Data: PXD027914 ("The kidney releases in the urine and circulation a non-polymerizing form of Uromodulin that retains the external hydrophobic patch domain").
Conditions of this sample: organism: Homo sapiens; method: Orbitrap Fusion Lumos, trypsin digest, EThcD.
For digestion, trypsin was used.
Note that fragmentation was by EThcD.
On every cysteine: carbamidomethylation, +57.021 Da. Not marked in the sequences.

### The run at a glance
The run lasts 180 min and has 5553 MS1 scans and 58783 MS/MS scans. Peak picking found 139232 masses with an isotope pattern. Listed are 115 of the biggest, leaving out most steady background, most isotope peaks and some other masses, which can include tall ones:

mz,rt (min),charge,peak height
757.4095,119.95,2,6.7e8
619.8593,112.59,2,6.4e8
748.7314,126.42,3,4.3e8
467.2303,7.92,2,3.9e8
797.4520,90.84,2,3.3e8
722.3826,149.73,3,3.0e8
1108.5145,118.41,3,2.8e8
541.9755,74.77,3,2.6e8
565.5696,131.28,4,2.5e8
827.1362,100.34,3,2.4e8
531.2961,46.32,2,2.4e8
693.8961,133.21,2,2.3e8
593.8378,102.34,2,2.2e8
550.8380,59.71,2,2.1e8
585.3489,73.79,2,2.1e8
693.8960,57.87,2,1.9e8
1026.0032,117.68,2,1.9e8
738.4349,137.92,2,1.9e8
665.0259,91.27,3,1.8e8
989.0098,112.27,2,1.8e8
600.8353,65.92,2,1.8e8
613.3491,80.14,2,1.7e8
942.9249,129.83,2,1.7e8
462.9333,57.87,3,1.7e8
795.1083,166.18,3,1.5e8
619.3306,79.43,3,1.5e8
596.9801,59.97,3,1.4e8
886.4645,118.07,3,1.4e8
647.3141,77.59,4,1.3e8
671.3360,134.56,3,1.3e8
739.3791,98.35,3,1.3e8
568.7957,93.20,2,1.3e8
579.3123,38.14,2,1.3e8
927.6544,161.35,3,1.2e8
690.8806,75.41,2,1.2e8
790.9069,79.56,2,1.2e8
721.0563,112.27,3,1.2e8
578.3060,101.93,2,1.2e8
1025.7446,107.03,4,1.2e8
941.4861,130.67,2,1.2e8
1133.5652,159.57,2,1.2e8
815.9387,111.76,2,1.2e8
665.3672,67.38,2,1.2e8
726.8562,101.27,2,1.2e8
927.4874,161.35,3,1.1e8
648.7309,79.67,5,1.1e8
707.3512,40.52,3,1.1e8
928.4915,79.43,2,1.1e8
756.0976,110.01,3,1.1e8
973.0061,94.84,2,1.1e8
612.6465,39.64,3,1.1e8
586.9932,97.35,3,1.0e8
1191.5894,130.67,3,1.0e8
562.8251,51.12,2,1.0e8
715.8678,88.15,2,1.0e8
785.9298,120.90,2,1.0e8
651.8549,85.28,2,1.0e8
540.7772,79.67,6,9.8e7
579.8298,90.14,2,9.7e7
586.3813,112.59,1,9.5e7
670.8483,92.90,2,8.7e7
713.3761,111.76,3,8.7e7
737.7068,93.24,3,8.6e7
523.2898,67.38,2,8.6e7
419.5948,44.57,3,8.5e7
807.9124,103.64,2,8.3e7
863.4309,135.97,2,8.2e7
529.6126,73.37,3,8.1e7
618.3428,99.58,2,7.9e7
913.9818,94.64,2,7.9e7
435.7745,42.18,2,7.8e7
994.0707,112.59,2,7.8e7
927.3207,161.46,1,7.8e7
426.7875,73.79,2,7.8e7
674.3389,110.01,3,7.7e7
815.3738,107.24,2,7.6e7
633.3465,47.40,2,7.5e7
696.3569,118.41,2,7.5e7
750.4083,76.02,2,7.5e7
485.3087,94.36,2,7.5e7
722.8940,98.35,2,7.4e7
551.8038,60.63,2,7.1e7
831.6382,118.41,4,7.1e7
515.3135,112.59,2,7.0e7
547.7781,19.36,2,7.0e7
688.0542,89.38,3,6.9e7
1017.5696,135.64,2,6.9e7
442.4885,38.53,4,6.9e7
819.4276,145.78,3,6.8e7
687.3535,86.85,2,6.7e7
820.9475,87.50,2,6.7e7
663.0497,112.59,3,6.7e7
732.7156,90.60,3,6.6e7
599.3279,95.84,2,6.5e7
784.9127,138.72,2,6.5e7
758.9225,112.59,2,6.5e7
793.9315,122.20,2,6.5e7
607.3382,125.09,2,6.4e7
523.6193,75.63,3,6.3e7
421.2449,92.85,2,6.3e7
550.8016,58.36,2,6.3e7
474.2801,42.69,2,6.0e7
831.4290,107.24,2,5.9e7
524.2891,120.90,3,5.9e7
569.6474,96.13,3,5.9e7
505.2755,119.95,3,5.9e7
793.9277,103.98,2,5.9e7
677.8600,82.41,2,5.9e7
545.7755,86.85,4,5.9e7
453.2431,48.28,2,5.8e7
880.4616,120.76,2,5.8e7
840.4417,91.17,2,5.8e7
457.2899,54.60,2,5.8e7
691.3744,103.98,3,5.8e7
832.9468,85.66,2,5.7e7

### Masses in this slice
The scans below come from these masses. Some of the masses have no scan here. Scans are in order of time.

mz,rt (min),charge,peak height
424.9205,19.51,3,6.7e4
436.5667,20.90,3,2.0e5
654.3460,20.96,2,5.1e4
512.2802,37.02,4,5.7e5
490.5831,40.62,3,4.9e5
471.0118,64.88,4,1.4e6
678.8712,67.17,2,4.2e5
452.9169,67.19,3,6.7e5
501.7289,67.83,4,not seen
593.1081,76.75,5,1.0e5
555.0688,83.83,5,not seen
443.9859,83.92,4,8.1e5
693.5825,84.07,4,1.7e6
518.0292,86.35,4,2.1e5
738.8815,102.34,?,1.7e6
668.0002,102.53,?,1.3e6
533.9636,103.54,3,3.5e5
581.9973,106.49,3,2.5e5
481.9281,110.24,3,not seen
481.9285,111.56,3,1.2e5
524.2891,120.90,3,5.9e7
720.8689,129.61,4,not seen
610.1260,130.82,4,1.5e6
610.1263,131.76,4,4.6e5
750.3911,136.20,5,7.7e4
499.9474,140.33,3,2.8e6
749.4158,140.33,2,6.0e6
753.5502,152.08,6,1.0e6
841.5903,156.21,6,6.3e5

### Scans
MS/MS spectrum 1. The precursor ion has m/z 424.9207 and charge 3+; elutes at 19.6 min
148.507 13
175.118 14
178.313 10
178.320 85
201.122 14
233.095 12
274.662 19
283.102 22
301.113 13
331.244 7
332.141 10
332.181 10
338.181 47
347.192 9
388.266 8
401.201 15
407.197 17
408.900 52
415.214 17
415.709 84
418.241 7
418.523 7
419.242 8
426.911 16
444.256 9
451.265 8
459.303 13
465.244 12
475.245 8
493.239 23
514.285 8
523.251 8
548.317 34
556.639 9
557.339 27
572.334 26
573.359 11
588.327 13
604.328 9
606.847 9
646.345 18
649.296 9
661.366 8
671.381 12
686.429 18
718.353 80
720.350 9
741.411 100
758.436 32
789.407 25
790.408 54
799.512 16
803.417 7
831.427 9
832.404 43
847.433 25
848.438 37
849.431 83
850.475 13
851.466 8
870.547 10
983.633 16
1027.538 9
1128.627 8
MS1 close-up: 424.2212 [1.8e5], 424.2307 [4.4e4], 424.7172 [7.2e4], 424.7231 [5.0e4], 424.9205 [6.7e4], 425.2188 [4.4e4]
Peak assignments:
758.436	z7
572.334	c12++
686.429	c8
799.512	c9
983.633	c11
588.327	z5
459.303	c5
870.547	c10
388.266	c4
661.366	y6
1128.627	z12
419.242	p-NH3+++
475.245	z4
331.244	c3
Possible sequences: {"KKGGAGLGLALCK": "90%"}

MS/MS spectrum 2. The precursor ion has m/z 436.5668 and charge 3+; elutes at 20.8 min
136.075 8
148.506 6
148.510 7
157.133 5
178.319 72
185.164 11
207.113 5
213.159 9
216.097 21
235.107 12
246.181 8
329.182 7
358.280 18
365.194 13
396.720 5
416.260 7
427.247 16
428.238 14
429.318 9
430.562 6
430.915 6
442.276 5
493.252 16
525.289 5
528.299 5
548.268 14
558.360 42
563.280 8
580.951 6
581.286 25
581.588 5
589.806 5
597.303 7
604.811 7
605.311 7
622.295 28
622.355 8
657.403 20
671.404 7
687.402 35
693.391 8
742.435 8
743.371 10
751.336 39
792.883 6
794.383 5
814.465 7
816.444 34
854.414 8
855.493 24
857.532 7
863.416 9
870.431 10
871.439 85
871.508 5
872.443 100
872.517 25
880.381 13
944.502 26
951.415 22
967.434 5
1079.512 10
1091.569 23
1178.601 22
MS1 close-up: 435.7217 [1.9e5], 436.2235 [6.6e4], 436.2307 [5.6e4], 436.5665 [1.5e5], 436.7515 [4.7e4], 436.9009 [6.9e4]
Peak assignments:
558.360	c5
751.336	z6
687.402	c6
816.444	c7
622.295	z5
944.502	c8
581.286	b10++
1091.569	c9
951.415	z8
1178.601	c10
358.280	c3
493.252	z4
548.268	y9++
880.381	z7
365.194	z3
235.107	FS internal
185.164	a2
1079.512	z9
213.159	b2
429.318	c4
605.311	y10++ 13C
604.811	y10++
329.182	KAE internal
430.562	p-H2O+++
589.806	c10++
207.113	FS-CO internal
967.434	y8
Possible sequences: {"VLKAEEEQFSK": "99%"}

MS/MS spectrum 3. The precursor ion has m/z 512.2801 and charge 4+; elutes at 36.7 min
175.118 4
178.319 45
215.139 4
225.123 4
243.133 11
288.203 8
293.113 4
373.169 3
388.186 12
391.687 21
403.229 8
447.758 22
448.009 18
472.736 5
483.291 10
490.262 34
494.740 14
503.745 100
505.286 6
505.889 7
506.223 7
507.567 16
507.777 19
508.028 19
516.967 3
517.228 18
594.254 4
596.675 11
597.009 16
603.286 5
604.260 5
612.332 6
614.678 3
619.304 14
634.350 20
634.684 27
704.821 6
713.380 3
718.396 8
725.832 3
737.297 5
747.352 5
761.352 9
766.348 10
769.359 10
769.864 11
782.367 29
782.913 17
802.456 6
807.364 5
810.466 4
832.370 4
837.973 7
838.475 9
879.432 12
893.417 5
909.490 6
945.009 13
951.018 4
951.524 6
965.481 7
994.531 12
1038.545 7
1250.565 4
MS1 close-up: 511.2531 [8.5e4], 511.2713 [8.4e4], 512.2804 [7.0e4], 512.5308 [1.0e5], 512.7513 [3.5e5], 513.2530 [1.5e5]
Peak assignments:
634.684	z18+++ 13C
447.758	y17++++
634.350	z18+++
507.777	p-H2O++++
508.028	p-NH3++++
448.009	y17++++ 13C
782.913	c15++
597.009	y17+++ 13C
945.009	c18++
596.675	y17+++
483.291	z4
838.475	z16++ 13C
718.396	c14++
837.973	z16++
1038.545	c10
951.524	z18++ 13C
505.286	z9++
612.332	z5
802.456	z15++
175.118	y1
951.018	z18++
810.466	y15++
373.169	c3
713.380	z6
516.967	y14+++
Possible sequences: {"EEPAAPVVVEKPATERPAR": "99%"}
Likely also present: EIYESDLR, charge 2, m/z 512.75; its peaks: b2 243.133, y2 288.203, y3 403.229, y4 490.262, y5 619.304, b6 737.297, y6 782.367

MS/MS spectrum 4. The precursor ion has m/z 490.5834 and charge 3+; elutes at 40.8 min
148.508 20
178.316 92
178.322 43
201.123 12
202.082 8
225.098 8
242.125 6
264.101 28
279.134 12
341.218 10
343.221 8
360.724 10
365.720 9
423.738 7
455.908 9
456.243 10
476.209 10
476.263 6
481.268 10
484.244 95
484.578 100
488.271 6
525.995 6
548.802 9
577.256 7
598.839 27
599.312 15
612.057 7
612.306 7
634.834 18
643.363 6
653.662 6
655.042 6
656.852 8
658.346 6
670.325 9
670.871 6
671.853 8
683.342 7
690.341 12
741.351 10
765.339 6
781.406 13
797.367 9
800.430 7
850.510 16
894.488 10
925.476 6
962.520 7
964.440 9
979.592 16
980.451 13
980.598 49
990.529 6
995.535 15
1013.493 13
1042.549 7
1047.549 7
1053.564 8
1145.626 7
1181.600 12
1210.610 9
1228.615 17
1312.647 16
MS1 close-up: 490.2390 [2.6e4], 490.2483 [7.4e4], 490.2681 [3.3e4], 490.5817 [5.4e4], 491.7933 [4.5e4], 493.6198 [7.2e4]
Peak assignments:
484.578	p-H2O+++
634.834	y12++
1312.647	c13
599.312	y11++
995.535	z9
781.406	z7
1013.493	c10
1181.600	z11
690.341	c7
476.209	c5
894.488	z8
343.221	z3
202.082	b2
1053.564	z10+H
577.256	c6
Possible sequences: {"NSAEGTLSVHDALR": "99%"}

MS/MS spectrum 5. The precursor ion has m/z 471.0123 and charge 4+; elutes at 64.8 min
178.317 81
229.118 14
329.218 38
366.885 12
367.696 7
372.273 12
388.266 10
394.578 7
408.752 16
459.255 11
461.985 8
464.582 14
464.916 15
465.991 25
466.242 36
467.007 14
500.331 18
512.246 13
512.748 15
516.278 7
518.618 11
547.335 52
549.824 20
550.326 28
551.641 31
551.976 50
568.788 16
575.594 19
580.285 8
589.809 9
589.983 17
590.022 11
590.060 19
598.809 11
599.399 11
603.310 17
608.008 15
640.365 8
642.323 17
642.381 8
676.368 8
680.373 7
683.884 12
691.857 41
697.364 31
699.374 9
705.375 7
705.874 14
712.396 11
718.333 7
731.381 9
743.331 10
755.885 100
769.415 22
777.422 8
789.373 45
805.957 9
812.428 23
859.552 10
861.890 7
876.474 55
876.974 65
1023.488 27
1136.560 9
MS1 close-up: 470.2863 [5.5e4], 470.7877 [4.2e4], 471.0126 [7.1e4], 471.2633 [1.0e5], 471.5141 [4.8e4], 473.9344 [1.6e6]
Peak assignments:
755.885	c14++
876.974	c16++ 13C
876.474	c16++
547.335	z9++
551.976	y15+++ 13C
789.373	c8
691.857	c13++
551.641	y15+++
1023.488	c10
812.428	c15++
769.415	z14++
500.331	z4
589.983	y16+++
642.323	c12++
603.310	c6
568.788	c11++
512.748	c10++ 13C
229.118	b2
512.246	c10++
372.273	z3
683.884	z12++
712.396	z13++
459.255	c4
518.618	y14+++
599.399	z5
859.552	z7
1136.560	c11
640.365	z11++
777.422	y14++
718.333	c7
516.278	c5
Possible sequences: {"IDVNGSDAHPLFVQLKK": "99%"}

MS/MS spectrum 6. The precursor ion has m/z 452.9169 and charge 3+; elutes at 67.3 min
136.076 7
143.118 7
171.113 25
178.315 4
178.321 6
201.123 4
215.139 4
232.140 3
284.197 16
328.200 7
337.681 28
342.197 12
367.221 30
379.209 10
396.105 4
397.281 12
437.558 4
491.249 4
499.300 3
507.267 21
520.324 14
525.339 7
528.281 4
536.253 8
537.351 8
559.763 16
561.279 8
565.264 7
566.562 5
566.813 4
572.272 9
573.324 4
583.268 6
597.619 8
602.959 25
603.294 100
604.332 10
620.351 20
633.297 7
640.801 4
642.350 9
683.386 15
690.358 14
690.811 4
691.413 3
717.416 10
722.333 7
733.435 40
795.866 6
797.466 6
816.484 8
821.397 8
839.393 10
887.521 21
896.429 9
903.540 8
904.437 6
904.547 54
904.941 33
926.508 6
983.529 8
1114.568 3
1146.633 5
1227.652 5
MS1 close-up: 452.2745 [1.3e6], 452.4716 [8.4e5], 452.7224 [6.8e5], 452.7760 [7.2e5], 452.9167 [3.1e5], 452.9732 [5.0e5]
Peak assignments:
337.681	y6++
683.386	b6
520.324	b5
342.197	b6++
642.350	z11++
537.351	c5
821.397	z7
983.529	c9
561.279	z5
136.076	imm. Y
797.466	c7
926.508	c8
1146.633	z10
1227.652	c11
1114.568	c10
Possible sequences: {"GHVLLYPEGMIK": "99%"}
Likely also present: AVLLQFGR, charge 2, m/z 452.28; its peaks: b2 171.113, y2 232.140, b3 284.197, y3 379.209, b4 397.281, y4 507.267, b5 525.339, y5 620.351, y6 733.435

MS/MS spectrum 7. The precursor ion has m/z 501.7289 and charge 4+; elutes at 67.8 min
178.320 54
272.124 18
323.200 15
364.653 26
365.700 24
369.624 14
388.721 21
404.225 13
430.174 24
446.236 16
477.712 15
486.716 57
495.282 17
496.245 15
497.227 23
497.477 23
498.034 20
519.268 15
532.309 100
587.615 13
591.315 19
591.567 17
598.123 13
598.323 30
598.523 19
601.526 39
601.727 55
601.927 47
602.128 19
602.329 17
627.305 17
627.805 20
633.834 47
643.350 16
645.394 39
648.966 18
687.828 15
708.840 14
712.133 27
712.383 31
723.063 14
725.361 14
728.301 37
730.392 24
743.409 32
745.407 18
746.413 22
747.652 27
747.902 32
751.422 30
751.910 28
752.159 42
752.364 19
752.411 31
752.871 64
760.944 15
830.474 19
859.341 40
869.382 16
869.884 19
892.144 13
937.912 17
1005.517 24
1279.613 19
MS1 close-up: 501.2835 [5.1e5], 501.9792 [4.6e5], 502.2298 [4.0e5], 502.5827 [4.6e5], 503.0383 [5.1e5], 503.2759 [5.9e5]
Peak assignments:
633.834	y11++
497.477	p-NH3++++
497.227	p-H2O++++
869.884	c15++ 13C
937.912	c16++
869.382	c15++
519.268	z8++
Possible sequences: {"DEGFCEGGVNIHYLEHK": "90%"}

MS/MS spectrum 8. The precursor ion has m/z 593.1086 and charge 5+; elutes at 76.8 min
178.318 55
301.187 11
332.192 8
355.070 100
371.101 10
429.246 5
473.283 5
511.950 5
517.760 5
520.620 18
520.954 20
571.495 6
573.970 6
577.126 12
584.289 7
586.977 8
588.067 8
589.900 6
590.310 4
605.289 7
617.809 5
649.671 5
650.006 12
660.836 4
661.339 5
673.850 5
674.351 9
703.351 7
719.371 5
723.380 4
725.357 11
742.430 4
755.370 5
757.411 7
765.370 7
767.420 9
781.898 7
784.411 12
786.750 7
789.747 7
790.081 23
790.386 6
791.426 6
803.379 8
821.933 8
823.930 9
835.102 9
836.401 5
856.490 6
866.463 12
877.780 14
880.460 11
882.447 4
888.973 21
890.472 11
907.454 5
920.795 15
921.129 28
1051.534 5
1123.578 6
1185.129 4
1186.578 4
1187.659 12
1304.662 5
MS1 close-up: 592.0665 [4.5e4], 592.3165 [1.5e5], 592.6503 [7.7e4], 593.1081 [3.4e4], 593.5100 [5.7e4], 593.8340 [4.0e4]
Peak assignments:
921.129	z24+++ 13C
920.795	z24+++
877.780	z23+++
650.006	c17+++ 13C
725.357	c13++
332.192	c3
821.933	z14++
803.379	c21+++
786.750	z20+++
605.289	c6
757.411	z13++
781.898	c14++
856.490	z8
649.671	c17+++
836.401	c22+++
661.339	c12++ 13C
660.836	c12++
Possible sequences: {"KGEESGHVQTLHELRLDCDADVVILK": "65%", "KGEESGHVQTLHEIRLDCDADVVILK": "25%"}
Mass alone cannot separate the I and L versions.

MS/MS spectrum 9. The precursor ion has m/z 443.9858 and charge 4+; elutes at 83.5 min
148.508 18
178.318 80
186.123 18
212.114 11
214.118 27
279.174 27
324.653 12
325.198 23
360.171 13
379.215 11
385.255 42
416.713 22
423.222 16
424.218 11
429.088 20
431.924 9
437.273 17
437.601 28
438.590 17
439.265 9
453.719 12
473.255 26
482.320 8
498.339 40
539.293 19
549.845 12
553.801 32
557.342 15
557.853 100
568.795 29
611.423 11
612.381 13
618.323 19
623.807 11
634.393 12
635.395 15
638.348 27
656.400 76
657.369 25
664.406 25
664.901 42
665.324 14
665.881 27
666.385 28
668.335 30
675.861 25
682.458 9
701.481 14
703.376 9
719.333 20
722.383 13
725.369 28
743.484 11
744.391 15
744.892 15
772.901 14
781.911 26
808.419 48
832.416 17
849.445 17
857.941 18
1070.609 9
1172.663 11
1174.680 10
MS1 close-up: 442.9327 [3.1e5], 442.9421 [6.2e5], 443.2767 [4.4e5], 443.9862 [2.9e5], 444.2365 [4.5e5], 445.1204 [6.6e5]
Peak assignments:
808.419	c15++
553.801	z10++
668.335	c6
568.795	c10++
725.369	z13++
638.348	z6
781.911	z14++
675.861	y12++
325.198	c3
539.293	c5
618.323	z11++
744.892	c13++ 13C
744.391	c13++
772.901	c14++
424.218	z4
212.114	c2
Possible sequences: {"HGLDVEAFLHTIHGAR": "99%"}
Likely also present: DKEFQAILPLR, charge 3, m/z 443.92; its peaks: y3 385.255, y4 498.339, y5 611.423, y6 682.458, b6 719.333, b7 832.416

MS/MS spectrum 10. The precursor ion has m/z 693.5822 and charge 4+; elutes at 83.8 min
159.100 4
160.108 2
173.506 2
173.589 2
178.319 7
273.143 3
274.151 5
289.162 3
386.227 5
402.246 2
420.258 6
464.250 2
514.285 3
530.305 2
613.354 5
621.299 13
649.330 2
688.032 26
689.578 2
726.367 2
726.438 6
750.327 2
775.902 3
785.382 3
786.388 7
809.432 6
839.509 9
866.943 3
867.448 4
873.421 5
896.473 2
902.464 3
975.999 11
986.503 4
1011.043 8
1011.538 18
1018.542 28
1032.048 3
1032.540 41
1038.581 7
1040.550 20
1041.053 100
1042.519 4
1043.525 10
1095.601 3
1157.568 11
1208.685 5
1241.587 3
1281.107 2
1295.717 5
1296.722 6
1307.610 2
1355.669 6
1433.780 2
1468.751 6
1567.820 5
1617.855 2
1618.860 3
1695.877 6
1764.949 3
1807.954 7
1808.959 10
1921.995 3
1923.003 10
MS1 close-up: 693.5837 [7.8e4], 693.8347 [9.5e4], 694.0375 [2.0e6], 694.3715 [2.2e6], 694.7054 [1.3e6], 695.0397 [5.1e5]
Peak assignments:
873.421	z26+++
159.100	z1
1281.107	z25++
1307.610	c26++
750.327	c8
Possible sequences: {"HGDSGAAHFIAEHVCPNVAIINGGDGR": "50%", "HGDSGAAHFIAEHVCPNVAIINGDGGR": "5%"}
The peaks leave doubt about the order of one residue pair.
Likely also present: IFADNAHSIGNTPLVQINR, charge 3, m/z 694.04; its peaks: y2 289.162, y3 402.246, y4 530.305, y7 839.509, b12 1241.587

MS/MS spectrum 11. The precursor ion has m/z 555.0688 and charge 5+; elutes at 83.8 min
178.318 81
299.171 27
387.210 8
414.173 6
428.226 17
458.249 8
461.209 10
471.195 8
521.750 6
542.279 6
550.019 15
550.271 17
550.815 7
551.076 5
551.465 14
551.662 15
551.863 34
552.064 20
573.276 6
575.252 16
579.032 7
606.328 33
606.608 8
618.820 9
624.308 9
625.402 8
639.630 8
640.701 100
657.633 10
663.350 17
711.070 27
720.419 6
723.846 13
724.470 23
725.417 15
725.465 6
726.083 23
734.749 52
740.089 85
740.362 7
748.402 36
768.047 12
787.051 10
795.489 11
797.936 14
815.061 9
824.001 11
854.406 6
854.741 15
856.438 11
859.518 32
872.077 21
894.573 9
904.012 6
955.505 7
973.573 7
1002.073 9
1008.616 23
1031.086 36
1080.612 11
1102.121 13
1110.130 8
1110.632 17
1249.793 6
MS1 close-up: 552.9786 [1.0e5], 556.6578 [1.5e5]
Peak assignments:
551.863	p-NH3^5 13C
872.077	c26+++
552.064	p-NH3^5 13C2
575.252	y6
551.662	p-NH3^5
551.465	p-H2O^5
723.846	c14++
768.047	z22+++
856.438	z9
787.051	z23+++
657.633	b19+++
461.209	y5
606.608	c17+++
639.630	c18+++
471.195	c5
955.505	z10
854.406	y16++
414.173	c4
Possible sequences: {"HGDSGAAHFIAEHVCPNVAIINGGDGR": "90%"}

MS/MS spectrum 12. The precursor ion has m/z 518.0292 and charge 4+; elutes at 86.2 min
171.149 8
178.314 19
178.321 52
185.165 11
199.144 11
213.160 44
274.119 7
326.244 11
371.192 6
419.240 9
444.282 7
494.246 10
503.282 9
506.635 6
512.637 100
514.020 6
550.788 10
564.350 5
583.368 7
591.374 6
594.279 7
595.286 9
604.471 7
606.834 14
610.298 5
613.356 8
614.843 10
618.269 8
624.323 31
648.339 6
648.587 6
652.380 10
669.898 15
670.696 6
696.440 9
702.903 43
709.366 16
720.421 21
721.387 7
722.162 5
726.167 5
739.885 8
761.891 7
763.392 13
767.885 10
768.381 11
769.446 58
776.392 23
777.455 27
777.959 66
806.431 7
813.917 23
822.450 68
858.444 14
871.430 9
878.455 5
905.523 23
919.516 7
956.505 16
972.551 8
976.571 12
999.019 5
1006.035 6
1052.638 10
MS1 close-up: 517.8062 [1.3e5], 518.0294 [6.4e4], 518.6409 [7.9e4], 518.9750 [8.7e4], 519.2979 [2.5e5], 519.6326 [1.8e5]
Peak assignments:
624.323	y16+++
813.917	z14++
956.505	c17++
858.444	c7
606.834	z11++
199.144	b2
614.843	y11++
871.430	z15++
171.149	a2
444.282	c4
721.387	c6
761.891	c14++
564.350	y4
Possible sequences: {"VVLDNYHSGIQAAHYLLR": "45%", "VVLDNYHSGLQAAHYLLR": "45%"}
Mass alone cannot separate the I and L versions.
Likely also present: VLLVNYWK, charge 2, m/z 517.81; its peaks: b2 213.160, b3 326.244, y4 610.298, y5 709.366, y6 822.450

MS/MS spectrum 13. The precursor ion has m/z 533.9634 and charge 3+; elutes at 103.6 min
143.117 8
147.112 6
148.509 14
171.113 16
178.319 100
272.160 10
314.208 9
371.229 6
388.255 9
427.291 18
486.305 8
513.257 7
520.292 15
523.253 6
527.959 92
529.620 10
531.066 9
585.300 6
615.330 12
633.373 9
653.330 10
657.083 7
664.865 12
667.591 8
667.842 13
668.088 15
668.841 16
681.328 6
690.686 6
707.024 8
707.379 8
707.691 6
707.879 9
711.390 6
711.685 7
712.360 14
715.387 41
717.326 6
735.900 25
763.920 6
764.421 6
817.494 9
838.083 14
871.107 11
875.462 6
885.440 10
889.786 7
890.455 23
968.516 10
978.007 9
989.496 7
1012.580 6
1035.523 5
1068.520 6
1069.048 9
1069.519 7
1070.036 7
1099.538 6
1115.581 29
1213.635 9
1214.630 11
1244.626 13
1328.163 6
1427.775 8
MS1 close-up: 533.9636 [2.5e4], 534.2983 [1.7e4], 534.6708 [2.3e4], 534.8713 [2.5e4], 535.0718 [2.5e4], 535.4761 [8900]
Peak assignments:
527.959	p-H2O+++
715.387	y13++
1115.581	c11
735.900	c14++
171.113	b2
1244.626	c12
615.330	y11++
664.865	y12++
1214.630	z11 13C
272.160	b3
968.516	c10
817.494	z7
388.255	c4
707.879	z13++ 13C
314.208	LTV internal
633.373	z5
1213.635	z11
143.117	a2
707.379	z13++
486.305	z4
764.421	z14++ 13C
147.112	y1
1012.580	z9+H
371.229	b4
763.920	z14++
Possible sequences: {"GLTVSDHGAIFELIK": "99%"}

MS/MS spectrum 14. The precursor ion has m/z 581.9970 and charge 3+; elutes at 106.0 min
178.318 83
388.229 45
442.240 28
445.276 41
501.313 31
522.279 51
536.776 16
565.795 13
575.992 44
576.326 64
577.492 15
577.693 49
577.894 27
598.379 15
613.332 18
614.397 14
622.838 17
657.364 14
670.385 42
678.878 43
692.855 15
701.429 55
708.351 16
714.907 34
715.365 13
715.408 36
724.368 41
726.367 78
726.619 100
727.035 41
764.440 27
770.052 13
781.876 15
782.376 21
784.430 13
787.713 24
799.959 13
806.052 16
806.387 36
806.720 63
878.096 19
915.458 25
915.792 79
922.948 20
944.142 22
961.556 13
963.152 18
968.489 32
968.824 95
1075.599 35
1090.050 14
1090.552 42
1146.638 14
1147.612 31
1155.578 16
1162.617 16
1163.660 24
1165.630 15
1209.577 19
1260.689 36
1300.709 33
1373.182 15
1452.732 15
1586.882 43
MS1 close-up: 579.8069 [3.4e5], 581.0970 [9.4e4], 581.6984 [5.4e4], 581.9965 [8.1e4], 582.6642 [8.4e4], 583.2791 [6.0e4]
Peak assignments:
576.326	p-H2O+++ 13C
701.429	y6
522.279	b10++
388.229	y3
575.992	p-H2O+++
1586.882	c15
678.878	b13++
670.385	c7
445.276	c4
715.408	z13++ 13C
1260.689	c12
1075.599	z9
714.907	z13++
1300.709	z12
501.313	y4
1147.612	c11
764.440	z14++
613.332	b12-H2O++
598.379	z5
614.397	y5
1146.638	z10
961.556	z8
799.959	z15++
784.430	c8
565.795	b11++
Possible sequences: {"EAVKGPANYLSLLVNR": "99%"}

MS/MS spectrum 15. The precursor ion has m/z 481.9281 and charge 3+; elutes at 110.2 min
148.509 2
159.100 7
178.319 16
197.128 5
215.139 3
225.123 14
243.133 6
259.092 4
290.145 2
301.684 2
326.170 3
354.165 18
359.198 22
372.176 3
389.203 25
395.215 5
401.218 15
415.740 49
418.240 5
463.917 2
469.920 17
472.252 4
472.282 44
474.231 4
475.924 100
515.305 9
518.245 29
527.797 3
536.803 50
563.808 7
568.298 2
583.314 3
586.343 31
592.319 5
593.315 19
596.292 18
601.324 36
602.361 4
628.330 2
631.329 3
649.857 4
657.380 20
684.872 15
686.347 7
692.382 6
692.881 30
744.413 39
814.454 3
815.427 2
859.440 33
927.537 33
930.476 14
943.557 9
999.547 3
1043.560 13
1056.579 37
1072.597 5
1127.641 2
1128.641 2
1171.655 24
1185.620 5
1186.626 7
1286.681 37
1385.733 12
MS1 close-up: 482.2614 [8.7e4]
Peak assignments:
475.924	p-H2O+++
536.803	y9++
415.740	y7++
472.282	y8++
744.413	c6
1056.579	z9
1286.681	c11
601.324	y10++
859.440	c7
927.537	z8
586.343	z5
518.245	c4
389.203	c3
1171.655	c10
359.198	y6++
593.315	z10++
596.292	b5-H2O
354.165	b3-H2O
401.218	y10+++
930.476	c8
225.123	b2-H2O
1043.560	c9
515.305	z4
943.557	y8
1186.626	z10+H
159.100	z1
243.133	b2
1072.597	y9
418.240	y3
1185.620	z10
592.319	y10-H2O++
259.092	EE internal
649.857	z11++
602.361	y5
372.176	b3
215.139	a2
814.454	z7
527.797	y9-H2O++
631.329	c5
290.145	y2
301.684	y5++
Possible sequences: {"ELEELLDALKDR": "99%"}

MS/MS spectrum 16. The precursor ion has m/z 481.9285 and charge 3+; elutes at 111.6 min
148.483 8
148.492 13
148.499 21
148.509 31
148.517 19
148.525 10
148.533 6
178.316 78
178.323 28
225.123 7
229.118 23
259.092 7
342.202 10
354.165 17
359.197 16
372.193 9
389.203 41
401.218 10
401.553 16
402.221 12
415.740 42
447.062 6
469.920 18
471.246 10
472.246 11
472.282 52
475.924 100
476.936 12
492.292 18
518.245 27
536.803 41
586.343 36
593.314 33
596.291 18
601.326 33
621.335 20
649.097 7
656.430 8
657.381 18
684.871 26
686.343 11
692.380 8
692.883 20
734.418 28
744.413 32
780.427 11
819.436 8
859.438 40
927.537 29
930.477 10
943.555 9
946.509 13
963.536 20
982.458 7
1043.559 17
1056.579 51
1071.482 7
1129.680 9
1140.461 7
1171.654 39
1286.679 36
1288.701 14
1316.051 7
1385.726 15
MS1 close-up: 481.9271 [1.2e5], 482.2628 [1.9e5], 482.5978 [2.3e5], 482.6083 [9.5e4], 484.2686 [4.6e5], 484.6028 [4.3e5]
The same precursor as scan 15. The peaks in common include scan 15's y8, y8++, y9++, y10++, z5, z8, z9 and z10++.
Peak assignments:
475.924	p-H2O+++
472.282	y8++
1056.579	z9
415.740	y7++
389.203	c3
536.803	y9++
859.438	c7
1171.654	c10
586.343	z5
1286.679	c11
593.314	z10++
601.326	y10++
744.413	c6
927.537	z8
518.245	c4
229.118	LD internal
596.291	b5-H2O
1043.559	c9
354.165	b3-H2O
359.197	y6++
402.221	z3
930.477	c8
471.246	ELLD internal
401.218	y3-NH3
342.202	LLD internal
943.555	y8
259.092	EE internal
225.123	b2-H2O
Possible sequences: {"ELEELLDALKDR": "99%"}

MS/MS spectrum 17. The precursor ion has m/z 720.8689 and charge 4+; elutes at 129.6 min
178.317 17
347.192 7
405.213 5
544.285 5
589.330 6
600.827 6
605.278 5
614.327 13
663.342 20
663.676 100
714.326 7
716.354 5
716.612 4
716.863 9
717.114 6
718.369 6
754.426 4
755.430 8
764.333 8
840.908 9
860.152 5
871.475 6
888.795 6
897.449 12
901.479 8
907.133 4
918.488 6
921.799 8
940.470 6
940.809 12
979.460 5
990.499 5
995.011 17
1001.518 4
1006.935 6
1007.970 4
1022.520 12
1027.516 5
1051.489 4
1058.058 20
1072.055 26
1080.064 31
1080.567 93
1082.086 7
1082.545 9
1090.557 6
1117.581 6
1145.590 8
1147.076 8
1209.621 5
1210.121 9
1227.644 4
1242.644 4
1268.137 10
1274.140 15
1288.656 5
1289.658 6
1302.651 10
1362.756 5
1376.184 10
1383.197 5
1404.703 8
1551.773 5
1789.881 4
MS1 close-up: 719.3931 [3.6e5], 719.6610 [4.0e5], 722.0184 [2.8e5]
Peak assignments:
1274.140	c23++
897.449	y16++
1268.137	z23++
1302.651	c24++
1376.184	c25++
716.863	p-NH3++++ 13C
1210.121	y22-H2O++
840.908	y15++
1082.545	z20++
1145.590	c21++
1147.076	z21++
921.799	z25+++
764.333	z7
347.192	c3
1090.557	y20++
589.330	c5
717.114	p-NH3++++ 13C2
600.827	b11++
918.488	c8
718.369	c6
888.795	y24+++
1209.621	c22++
605.278	z11++
979.460	z9
544.285	b10++
990.499	y18++
716.612	p-NH3++++
Possible sequences: {"TDINKESISVLNDLIETSKDGQEGFK": "99%"}

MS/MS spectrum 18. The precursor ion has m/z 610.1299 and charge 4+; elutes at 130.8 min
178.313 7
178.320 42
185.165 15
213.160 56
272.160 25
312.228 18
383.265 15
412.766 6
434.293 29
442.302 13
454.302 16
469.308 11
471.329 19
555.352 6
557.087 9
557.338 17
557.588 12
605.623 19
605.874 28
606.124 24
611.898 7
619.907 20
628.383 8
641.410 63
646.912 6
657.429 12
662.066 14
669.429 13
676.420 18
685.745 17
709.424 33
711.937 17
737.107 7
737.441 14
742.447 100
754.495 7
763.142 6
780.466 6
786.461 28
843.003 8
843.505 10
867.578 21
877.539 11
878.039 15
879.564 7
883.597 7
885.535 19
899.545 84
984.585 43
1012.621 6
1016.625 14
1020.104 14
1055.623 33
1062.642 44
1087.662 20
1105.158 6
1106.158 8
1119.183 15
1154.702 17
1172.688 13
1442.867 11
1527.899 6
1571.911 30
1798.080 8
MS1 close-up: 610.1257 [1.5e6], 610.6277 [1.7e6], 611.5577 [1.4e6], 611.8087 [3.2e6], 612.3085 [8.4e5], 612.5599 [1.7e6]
Peak assignments:
742.447	y21+++
899.545	c17++
641.410	z6
213.160	b2
1062.642	c20++
984.585	z18++
1055.623	z20++
709.424	y20+++
1571.911	c15
434.293	z8++
786.461	c15++
605.874	p-NH3++++
606.124	p-NH3++++ 13C
867.578	z8
619.907	y11++
1087.662	c11
605.623	p-H2O++++
471.329	c5
885.535	z16++
676.420	z12++
312.228	b3
685.745	y19+++
557.338	y21++++ 13C
1154.702	c22++
711.937	z13++
454.302	b5
1119.183	c21++
185.165	a2
383.265	b4
737.441	z21+++ 13C
662.066	y18+++
1016.625	c10
1020.104	z19++
669.429	c7
442.302	y8++
557.588	y21++++ 13C2
657.429	y6
1442.867	c14
843.505	c16++ 13C
557.087	y21++++
843.003	c16++
628.383	y17+++
1798.080	c17
611.898	z11++
754.495	z7
883.597	y8
737.107	z21+++
879.564	c9
1105.158	z21++
555.352	b6
780.466	z14++
Possible sequences: {"LVVAATPIPHAEILELIKPTLAK": "90%"}

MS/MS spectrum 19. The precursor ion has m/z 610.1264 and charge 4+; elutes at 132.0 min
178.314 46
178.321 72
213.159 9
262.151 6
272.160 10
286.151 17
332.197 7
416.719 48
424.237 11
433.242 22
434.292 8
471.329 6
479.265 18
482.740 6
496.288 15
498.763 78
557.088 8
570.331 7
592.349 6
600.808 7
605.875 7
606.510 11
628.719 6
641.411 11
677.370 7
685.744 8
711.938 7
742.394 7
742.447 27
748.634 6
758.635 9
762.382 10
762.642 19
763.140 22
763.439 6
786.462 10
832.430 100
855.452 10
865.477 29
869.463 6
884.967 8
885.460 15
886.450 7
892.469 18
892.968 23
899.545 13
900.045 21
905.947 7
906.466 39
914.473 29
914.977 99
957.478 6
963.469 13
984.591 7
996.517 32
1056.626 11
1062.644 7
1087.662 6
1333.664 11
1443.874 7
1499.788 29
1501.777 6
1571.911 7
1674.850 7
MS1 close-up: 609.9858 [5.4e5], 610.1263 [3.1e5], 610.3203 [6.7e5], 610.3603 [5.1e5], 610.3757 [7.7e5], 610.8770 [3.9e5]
The same precursor as scan 18. Recurring here: that scan's c20++, y19+++, y21+++, y21++++, z6, z8++, z13++ and z18++.
Peak assignments:
742.447	y21+++
900.045	c17++ 13C
899.545	c17++
641.411	z6
786.462	c15++
213.159	b2
685.744	y19+++
434.292	z8++
557.088	y21++++
1062.644	c20++
984.591	z18++
1571.911	c15
711.938	z13++
471.329	c5
1087.662	c11
Possible sequences: {"LVVAATPIPHAEILELIKPTLAK": "90%"}

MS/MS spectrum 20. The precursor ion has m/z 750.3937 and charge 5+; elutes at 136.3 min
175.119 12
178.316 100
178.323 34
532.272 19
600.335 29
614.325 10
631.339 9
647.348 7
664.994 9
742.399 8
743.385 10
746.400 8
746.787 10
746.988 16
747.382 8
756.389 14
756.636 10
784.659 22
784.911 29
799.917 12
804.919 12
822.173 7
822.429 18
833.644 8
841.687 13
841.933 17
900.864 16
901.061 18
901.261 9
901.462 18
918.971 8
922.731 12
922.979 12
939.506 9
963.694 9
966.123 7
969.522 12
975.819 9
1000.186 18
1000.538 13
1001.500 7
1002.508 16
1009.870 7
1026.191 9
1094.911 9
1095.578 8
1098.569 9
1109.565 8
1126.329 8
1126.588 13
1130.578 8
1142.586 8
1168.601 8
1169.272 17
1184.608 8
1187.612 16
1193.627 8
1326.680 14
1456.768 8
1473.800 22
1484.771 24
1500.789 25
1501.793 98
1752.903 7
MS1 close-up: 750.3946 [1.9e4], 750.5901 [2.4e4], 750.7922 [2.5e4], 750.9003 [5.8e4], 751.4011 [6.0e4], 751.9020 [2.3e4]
Peak assignments: no assignments
Possible sequences: unassigned
Several fragments fit a peptide of similar m/z: ALNSIEELVEDIR, charge 2, m/z 750.90; its peaks: y1 175.119, y4 532.272, y5 631.339, b9 969.522, y8 1002.508, b10 1098.569, b12 1326.680

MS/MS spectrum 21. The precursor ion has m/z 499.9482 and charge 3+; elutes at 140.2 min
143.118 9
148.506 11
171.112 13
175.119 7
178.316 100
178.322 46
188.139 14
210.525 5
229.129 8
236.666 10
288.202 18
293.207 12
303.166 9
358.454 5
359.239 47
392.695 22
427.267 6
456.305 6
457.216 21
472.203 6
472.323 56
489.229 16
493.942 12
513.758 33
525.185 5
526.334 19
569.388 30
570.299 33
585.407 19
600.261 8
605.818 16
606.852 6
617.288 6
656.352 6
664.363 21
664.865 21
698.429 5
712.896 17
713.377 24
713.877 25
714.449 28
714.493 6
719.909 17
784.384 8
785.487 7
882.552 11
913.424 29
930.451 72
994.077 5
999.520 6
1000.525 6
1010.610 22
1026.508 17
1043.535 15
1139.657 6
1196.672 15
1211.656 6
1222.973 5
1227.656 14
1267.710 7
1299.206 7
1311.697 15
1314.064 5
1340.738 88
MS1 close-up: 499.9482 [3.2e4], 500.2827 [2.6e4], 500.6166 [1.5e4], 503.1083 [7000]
Peak assignments:
1340.738	c13
930.451	c9
472.323	y4
359.239	y3
569.388	z5
913.424	b9
714.449	y6
1010.610	z9
664.865	y12++ 13C
664.363	y12++
585.407	y5
288.202	y2
712.896	z13++
1026.508	b10
489.229	c5
1043.535	c10
1196.672	z11
1311.697	z12
188.139	c2
1227.656	c12
171.112	b2
493.942	p-H2O+++
293.207	y5++
882.552	z8
236.666	y4++
143.118	a2
303.166	c3
784.384	b8
600.261	b6
175.119	y1
785.487	y7
472.203	b5
1139.657	z10
456.305	z4
656.352	z12++
606.852	y11++
617.288	c6
698.429	z6
Possible sequences: {"GLDGEQLAELIALR": "99%"}

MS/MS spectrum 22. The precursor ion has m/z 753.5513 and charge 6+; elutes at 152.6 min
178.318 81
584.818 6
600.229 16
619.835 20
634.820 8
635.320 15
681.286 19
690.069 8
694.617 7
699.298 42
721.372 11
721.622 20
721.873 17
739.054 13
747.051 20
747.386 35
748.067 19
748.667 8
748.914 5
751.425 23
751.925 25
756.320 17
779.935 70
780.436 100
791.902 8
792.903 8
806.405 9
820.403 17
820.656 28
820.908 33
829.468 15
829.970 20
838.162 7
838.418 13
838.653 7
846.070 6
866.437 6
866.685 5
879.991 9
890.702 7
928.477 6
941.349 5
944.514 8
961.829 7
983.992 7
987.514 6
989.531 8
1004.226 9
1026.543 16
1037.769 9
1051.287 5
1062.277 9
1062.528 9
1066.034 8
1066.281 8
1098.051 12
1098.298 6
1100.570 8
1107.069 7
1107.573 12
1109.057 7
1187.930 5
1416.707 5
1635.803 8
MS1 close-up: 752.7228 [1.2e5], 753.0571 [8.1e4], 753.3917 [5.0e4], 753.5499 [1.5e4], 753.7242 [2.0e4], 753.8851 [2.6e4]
Peak assignments: no assignments
Possible sequences: unassigned

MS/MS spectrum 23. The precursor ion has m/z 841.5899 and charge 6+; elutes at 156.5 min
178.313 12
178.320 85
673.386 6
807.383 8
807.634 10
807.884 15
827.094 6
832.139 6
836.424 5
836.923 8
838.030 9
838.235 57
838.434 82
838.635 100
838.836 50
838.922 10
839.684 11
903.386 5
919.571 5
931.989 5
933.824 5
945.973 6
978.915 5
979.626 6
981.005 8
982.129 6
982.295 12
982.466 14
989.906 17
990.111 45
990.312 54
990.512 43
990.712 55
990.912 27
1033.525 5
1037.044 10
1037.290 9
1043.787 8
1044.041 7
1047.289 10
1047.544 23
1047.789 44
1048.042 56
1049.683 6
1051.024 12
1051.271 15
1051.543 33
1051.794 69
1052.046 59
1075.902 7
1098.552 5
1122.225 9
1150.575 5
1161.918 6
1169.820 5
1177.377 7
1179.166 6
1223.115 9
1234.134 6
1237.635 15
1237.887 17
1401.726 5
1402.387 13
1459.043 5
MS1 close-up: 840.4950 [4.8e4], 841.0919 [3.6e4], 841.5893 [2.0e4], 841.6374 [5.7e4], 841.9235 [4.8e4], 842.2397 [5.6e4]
Peak assignments: no assignments
Possible sequences: no reliable match

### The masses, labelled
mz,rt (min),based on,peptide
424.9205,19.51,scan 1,KKGGAGLGLALCK
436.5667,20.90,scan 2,VLKAEEEQFSK
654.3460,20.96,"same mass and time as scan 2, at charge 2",VLKAEEEQFSK
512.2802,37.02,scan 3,EEPAAPVVVEKPATERPAR
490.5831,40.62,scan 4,NSAEGTLSVHDALR
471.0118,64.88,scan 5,IDVNGSDAHPLFVQLKK
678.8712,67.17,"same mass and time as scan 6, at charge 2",GHVLLYPEGMIK
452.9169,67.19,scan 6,GHVLLYPEGMIK
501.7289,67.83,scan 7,DEGFCEGGVNIHYLEHK
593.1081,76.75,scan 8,KGEESGHVQTLHELRLDCDADVVILK (I or L uncertain)
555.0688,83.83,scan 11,HGDSGAAHFIAEHVCPNVAIINGGDGR
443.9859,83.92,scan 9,HGLDVEAFLHTIHGAR
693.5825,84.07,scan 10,HGDSGAAHFIAEHVCPNVAIINGGDGR (uncertain)
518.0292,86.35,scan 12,VVLDNYHSGIQAAHYLLR (I or L uncertain)
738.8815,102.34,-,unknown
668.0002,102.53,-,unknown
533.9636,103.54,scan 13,GLTVSDHGAIFELIK
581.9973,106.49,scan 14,EAVKGPANYLSLLVNR
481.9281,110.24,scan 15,ELEELLDALKDR
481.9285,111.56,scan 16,ELEELLDALKDR
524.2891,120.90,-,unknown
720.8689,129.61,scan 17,TDINKESISVLNDLIETSKDGQEGFK
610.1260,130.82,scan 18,LVVAATPIPHAEILELIKPTLAK
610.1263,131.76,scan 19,LVVAATPIPHAEILELIKPTLAK
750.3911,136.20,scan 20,unknown
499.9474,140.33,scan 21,GLDGEQLAELIALR
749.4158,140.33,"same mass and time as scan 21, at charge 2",GLDGEQLAELIALR
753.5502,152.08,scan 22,unknown
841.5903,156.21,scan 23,unknown